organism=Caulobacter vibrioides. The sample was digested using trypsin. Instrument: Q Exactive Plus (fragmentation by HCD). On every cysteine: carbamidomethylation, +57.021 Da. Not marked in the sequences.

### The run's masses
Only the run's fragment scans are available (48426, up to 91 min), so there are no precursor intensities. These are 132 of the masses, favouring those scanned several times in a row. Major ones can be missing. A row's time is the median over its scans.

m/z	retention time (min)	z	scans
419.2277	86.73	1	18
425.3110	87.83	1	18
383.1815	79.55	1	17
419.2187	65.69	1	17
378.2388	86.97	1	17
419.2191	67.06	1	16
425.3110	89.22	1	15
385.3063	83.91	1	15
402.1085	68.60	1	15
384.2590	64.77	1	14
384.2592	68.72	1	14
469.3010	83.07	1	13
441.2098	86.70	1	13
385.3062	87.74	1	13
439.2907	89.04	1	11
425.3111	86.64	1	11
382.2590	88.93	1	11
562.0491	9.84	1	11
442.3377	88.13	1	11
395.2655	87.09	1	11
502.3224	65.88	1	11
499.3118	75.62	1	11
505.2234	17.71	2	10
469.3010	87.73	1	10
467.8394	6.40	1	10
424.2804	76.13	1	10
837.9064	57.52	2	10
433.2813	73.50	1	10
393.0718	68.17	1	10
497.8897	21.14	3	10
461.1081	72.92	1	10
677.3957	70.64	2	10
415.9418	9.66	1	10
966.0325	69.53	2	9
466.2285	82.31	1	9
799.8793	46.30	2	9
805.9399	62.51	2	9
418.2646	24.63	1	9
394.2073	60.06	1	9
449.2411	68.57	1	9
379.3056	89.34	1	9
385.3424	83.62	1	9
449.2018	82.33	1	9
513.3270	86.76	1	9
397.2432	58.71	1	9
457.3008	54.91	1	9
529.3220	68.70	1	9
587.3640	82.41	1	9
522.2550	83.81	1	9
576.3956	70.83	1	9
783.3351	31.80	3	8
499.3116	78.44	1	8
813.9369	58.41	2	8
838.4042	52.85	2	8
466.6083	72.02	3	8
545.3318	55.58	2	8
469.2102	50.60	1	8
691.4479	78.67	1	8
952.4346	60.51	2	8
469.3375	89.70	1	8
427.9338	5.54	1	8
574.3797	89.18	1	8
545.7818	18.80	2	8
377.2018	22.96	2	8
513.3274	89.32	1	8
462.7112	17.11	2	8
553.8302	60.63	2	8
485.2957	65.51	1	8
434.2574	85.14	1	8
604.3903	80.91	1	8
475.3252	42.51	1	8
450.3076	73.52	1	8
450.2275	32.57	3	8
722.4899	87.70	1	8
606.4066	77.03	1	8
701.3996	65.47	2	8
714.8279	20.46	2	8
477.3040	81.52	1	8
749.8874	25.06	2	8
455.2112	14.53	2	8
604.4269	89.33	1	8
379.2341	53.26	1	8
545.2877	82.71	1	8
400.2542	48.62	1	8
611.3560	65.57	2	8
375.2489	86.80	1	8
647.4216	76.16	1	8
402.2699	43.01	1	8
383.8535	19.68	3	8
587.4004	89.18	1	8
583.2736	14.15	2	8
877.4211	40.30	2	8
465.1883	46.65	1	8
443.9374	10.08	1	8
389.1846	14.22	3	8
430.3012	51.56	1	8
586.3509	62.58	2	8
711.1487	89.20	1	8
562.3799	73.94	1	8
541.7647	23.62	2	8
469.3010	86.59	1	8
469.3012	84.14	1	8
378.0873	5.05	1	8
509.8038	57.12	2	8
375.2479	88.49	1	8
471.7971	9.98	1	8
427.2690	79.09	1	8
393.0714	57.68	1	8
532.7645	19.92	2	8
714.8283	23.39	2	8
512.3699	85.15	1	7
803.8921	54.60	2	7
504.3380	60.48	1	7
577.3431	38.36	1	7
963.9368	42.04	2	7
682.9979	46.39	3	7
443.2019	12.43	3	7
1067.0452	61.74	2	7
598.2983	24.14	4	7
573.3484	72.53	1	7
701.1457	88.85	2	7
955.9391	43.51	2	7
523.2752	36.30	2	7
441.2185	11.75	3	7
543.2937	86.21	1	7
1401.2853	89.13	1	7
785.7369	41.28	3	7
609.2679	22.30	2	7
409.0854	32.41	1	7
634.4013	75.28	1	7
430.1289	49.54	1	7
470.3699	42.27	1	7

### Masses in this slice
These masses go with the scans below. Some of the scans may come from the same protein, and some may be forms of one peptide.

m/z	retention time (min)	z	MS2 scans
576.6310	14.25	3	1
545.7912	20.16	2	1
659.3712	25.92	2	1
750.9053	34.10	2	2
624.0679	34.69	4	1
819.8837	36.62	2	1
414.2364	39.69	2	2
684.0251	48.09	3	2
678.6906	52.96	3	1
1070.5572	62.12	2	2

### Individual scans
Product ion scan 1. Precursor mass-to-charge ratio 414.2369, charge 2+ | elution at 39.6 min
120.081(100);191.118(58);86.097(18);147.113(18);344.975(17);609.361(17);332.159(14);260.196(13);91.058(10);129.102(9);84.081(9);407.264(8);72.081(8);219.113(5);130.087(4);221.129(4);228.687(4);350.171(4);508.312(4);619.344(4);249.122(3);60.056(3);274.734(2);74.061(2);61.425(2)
Matches:
- AFTTFLK, 99%
Source protein: Aminopeptidase (CCNA_02933, A0A0H3CBT6)
Fragment annotation: 120.081 [immonium F] | 191.118 [a2] | 86.097 [immonium L/I] | 147.113 [y1] | 609.361 [y5] | 332.159 [internal-FTT-H2O] | 260.196 [y2] | 129.102 [y1-H2O] | 84.081 [immonium K-NH3] | 407.264 [y3] | 219.113 [b2] | 130.087 [y1-NH3] | 221.129 [internal-FT-CO] | 350.171 [internal-FTT] | 508.312 [y4] | 249.122 [internal-FT] | 74.061 [immonium T]

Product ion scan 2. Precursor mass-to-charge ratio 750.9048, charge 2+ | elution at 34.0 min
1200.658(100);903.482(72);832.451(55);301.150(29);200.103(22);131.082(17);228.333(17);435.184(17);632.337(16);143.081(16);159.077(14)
Matches:
- AAGTPSLASLSQAGAAK, 90%
Source protein: Aminopeptidase (CCNA_02933, A0A0H3CBT6)
Fragment annotation: 1200.658 [y13] | 903.482 [y10] | 832.451 [y9] | 301.150 [b4] | 200.103 [b3] | 131.082 [internal-GT-CO] | 632.337 [y7] | 143.081 [b2] | 159.077 [internal-GT]

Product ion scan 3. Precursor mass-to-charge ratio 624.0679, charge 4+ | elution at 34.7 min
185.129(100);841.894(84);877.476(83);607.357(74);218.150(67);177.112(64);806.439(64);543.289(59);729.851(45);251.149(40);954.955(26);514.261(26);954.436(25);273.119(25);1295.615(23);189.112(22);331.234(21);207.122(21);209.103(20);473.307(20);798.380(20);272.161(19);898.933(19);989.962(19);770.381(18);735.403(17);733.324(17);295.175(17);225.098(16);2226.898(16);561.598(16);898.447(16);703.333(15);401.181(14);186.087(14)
Matches:
- LASGQQLISHGSGGDAHAAFDAALAK, 99%
Source protein: Ribosome hibernation promoting factor (hpf, A0A0H3CE34)
Fragment annotation: 185.129 [b2] | 841.894 [y18++] | 877.476 [y9] | 218.150 [y2] | 806.439 [y8] | 543.289 [y11++] | 729.851 [y16++] | 273.119 [internal-SGQ] | 331.234 [y3] | 209.103 [internal-AH] | 473.307 [y5] | 798.380 [y17++] | 272.161 [b3] | 770.381 [y24+++] | 735.403 [y7] | 225.098 [internal-SH] | 561.598 [y18+++] | 898.447 [y19++] | 186.087 [internal-GQ]

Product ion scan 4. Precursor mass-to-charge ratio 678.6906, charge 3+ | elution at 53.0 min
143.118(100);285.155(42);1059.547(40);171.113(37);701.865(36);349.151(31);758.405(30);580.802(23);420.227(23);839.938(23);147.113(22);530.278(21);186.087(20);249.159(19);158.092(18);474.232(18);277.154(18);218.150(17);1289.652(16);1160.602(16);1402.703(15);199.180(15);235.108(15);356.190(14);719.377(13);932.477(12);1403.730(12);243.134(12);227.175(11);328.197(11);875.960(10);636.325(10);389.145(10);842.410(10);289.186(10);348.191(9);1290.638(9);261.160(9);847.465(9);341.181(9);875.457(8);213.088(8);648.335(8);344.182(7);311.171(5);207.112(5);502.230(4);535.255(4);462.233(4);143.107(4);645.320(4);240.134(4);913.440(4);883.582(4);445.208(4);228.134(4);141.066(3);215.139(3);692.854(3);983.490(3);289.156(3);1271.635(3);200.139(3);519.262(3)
Matches:
- GLNAYILETPDKAIDMAAK, 99%
Source protein: Glutamyl-tRNA(Gln) amidotransferase subunit A (gatA, B8GZJ5)
Fragment annotation: 143.118 [a2] | 285.155 [b3] | 1059.547 [y10] | 171.113 [b2] | 701.865 [y13++] | 349.151 [internal-NAY] | 758.405 [y14++] | 580.802 [y11++] | 420.227 [y4] | 839.938 [y15++] | 147.113 [y1] | 530.278 [y10++] | 186.087 [internal-NA] | 249.159 [internal-YI-CO] | 158.092 [internal-NA-CO] | 277.154 [internal-YI] | 218.150 [y2] | 1289.652 [y12] | 1160.602 [y11] | 1402.703 [y13] | 199.180 [internal-IL-CO] | 235.108 [internal-AY] | 356.190 [b4] | 719.377 [y7] | 932.477 [y17++] | 243.134 [internal-LE] | 227.175 [internal-IL] | 328.197 [a4] | 875.960 [y16++ 13C] | 636.325 [y12-H2O++] | 389.145 [internal-DMAA] | 289.186 [y3] | 348.191 [internal-AYI] | 847.465 [y8] | 341.181 [internal-PDK] | 875.457 [y16++] | 213.088 [internal-PD] | 648.335 [y6] | 344.182 [internal-LET] | 207.112 [internal-AY-CO] | 502.230 [b5-NH3] | 535.255 [y5] | 462.233 [internal-LNAY] | 645.320 [y12++] | 228.134 [internal-LN] | 215.139 [internal-LE-CO] | 692.854 [y13-H2O++] | 1271.635 [y12-H2O] | 200.139 [y2-H2O] | 519.262 [b5]

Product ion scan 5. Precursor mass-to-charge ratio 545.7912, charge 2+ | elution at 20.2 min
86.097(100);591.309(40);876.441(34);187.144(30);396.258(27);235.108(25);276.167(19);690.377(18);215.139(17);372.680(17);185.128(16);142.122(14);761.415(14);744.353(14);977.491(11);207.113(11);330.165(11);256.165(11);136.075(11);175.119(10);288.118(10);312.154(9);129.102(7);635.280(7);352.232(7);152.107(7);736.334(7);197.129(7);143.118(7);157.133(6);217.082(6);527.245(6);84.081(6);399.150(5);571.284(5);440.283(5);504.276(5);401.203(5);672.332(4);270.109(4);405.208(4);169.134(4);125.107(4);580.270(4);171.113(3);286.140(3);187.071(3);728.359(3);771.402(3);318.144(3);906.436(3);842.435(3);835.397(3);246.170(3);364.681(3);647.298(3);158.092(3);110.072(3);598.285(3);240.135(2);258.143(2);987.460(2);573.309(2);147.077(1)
Matches:
- LTDAVSVETR, 99%
Source protein: Vitamin B12 receptor (CCNA_01826, A0A0H3C7I0)
Fragment annotation: 86.097 [immonium L/I] | 591.309 [y5] | 876.441 [y8] | 187.144 [a2] | 276.167 [y2] | 690.377 [y6] | 215.139 [b2] | 761.415 [y7] | 977.491 [y9] | 330.165 [b3] | 175.119 [y1] | 288.118 [internal-TDA] | 312.154 [b3-H2O] | 197.129 [b2-H2O] | 143.118 [internal-AV-CO] | 217.082 [internal-TD] | 504.276 [y4] | 401.203 [b4] | 270.109 [internal-TDA-H2O] | 405.208 [y3] | 171.113 [internal-AV] | 286.140 [internal-DAV] | 187.071 [internal-DA] | 158.092 [y1-NH3] | 240.135 [internal-AVS-H2O] | 258.143 [internal-AVS]
Probable second peptide in the scan: LAAVTPDM[Oxidation]TR [z=2] - 185.128 [b2] | 256.165 [b3] | 635.280 [y5] | 736.334 [y6] | 835.397 [y7] | 906.436 [y8]

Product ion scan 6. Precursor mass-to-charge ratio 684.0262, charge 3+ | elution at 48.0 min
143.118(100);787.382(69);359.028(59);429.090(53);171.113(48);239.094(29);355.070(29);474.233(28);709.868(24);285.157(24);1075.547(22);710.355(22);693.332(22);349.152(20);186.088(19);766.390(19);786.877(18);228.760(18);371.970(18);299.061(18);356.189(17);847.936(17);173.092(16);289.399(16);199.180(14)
Compared with scan 4, this peptide measures about 16.01 Da heavier. Recurring here: that scan's b2, b3 and b4. Shifted by that mass, divided by the ion's charge: scan 4's y10 to 1075.547, y13++ to 709.868, y15++ to 847.936.
Matches:
- GLNAYILETPDKAIDM[Oxidation]AAK, 90%
Source protein: Glutamyl-tRNA(Gln) amidotransferase subunit A (gatA, B8GZJ5)
Fragment annotation: 143.118 [a2] | 171.113 [b2] | 709.868 [y13++] | 285.157 [b3] | 1075.547 [y10] | 349.152 [internal-NAY] | 356.189 [b4] | 847.936 [y15++]

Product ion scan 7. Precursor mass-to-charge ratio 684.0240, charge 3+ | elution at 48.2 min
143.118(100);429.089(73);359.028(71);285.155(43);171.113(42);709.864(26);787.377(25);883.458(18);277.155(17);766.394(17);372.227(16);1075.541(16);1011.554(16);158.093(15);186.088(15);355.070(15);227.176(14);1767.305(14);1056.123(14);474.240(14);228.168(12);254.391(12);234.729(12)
The same precursor as scan 6 and at about the same time. The peaks in common include scan 6's b2, b3, y10 and y13++.
Matches:
- GLNAYILETPDKAIDM[Oxidation]AAK, 90%
Source protein: Glutamyl-tRNA(Gln) amidotransferase subunit A (gatA, B8GZJ5)
Fragment annotation: 143.118 [a2] | 285.155 [b3] | 171.113 [b2] | 709.864 [y13++] | 883.458 [y16++] | 277.155 [internal-YI] | 766.394 [y14++] | 372.227 [y4-CH4SO] | 1075.541 [y10] | 1011.554 [y10-CH4SO] | 158.093 [internal-NA-CO] | 186.088 [internal-NA] | 227.176 [internal-IL]

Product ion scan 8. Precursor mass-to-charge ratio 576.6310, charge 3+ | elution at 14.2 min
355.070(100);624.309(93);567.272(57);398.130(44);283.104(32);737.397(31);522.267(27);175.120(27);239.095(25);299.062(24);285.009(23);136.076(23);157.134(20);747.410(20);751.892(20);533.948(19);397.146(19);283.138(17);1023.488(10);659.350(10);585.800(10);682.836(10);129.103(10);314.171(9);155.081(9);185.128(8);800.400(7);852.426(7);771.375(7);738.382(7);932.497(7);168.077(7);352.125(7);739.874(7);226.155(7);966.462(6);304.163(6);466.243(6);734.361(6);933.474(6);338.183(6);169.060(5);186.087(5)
Matches:
- GAPGQGSIQGQPKPYSR, 99%
Source protein: peptidylprolyl isomerase (CCNA_01030, A0A0H3C5B3)
Fragment annotation: 522.267 [y4] | 175.120 [y1] | 136.076 [immonium Y] | 747.410 [y6] | 751.892 [y14++] | 533.948 [y15+++] | 283.138 [b4] | 659.350 [y12++] | 800.400 [y15++] | 932.497 [y8]

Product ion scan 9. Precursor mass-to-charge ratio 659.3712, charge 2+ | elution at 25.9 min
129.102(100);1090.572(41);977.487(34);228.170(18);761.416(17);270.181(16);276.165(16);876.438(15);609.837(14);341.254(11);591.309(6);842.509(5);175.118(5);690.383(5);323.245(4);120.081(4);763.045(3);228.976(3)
Against scan 5, this peptide measures about 227.16 Da heavier. The peaks in common include that scan's y1, y2, y5, y6, y7, y8 and y9.
Matches:
- VKLTDAVSVETR, 99%
Source protein: Vitamin B12 receptor (CCNA_01826, A0A0H3C7I0)
Fragment annotation: 1090.572 [y10] | 977.487 [y9] | 228.170 [b2] | 761.416 [y7] | 276.165 [y2] | 876.438 [y8] | 609.837 [y11++] | 341.254 [b3] | 591.309 [y5] | 175.118 [y1] | 690.383 [y6] | 323.245 [b3-H2O]

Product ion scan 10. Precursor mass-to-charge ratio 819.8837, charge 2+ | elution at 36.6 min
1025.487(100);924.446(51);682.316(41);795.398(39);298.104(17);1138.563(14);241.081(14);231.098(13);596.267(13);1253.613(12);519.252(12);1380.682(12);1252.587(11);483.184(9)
Matches:
- EEGANLTEIYENTR, 99%
Source protein: Glutamyl-tRNA(Gln) amidotransferase subunit A (gatA, B8GZJ5)
Fragment annotation: 1025.487 [y8] | 924.446 [y7] | 682.316 [y5] | 795.398 [y6] | 298.104 [b3-H2O] | 1138.563 [y9] | 241.081 [b2-H2O] | 231.098 [a2] | 596.267 [b6-H2O] | 519.252 [y4] | 1380.682 [y12] | 483.184 [b5-H2O]

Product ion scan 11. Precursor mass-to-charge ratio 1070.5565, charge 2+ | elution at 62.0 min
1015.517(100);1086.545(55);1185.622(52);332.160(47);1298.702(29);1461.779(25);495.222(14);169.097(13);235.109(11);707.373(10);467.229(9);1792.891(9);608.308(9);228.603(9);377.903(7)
Matches:
- YALPAYYIVAPAEASSNLAR, 90%
Source protein: Glutamyl-tRNA(Gln) amidotransferase subunit A (gatA, B8GZJ5)
Fragment annotation: 1015.517 [y10] | 1086.545 [y11] | 1185.622 [y12] | 332.160 [internal-PAY] | 1298.702 [y13] | 1461.779 [y14] | 495.222 [internal-PAYY] | 169.097 [internal-PA] | 235.109 [b2] | 707.373 [internal-PAYYIV] | 1792.891 [y17] | 608.308 [internal-PAYYI]

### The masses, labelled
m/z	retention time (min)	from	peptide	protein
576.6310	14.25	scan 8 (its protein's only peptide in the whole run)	GAPGQGSIQGQPKPYSR	peptidylprolyl isomerase (A0A0H3C5B3) (rests on one peptide)
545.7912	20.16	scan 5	LTDAVSVETR	Vitamin B12 receptor (A0A0H3C7I0)
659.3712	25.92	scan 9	VKLTDAVSVETR	Vitamin B12 receptor (A0A0H3C7I0)
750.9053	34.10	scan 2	AAGTPSLASLSQAGAAK	Aminopeptidase (A0A0H3CBT6)
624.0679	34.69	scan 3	LASGQQLISHGSGGDAHAAFDAALAK	hpf
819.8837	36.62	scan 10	EEGANLTEIYENTR	gatA
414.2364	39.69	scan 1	AFTTFLK	Aminopeptidase (A0A0H3CBT6)
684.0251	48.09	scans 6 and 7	GLNAYILETPDKAIDM[Oxidation]AAK	gatA
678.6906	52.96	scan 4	GLNAYILETPDKAIDMAAK	gatA
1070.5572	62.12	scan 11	YALPAYYIVAPAEASSNLAR	gatA

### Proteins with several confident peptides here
- Scans 1 and 2: 2 peptides of Aminopeptidase (CCNA_02933, A0A0H3CBT6). These scans cover residues 257-273 and 503-509 of its 571 residues.
- Scans 4, 6, 7, 10 and 11: 3 peptides of Glutamyl-tRNA(Gln) amidotransferase subunit A (gatA, B8GZJ5). These scans cover residues 38-56, 307-326 and 336-349 of its 489 residues.
- Scans 5 and 9: 2 peptides of Vitamin B12 receptor (CCNA_01826, A0A0H3C7I0). These scans cover residues 239-250 of its 650 residues.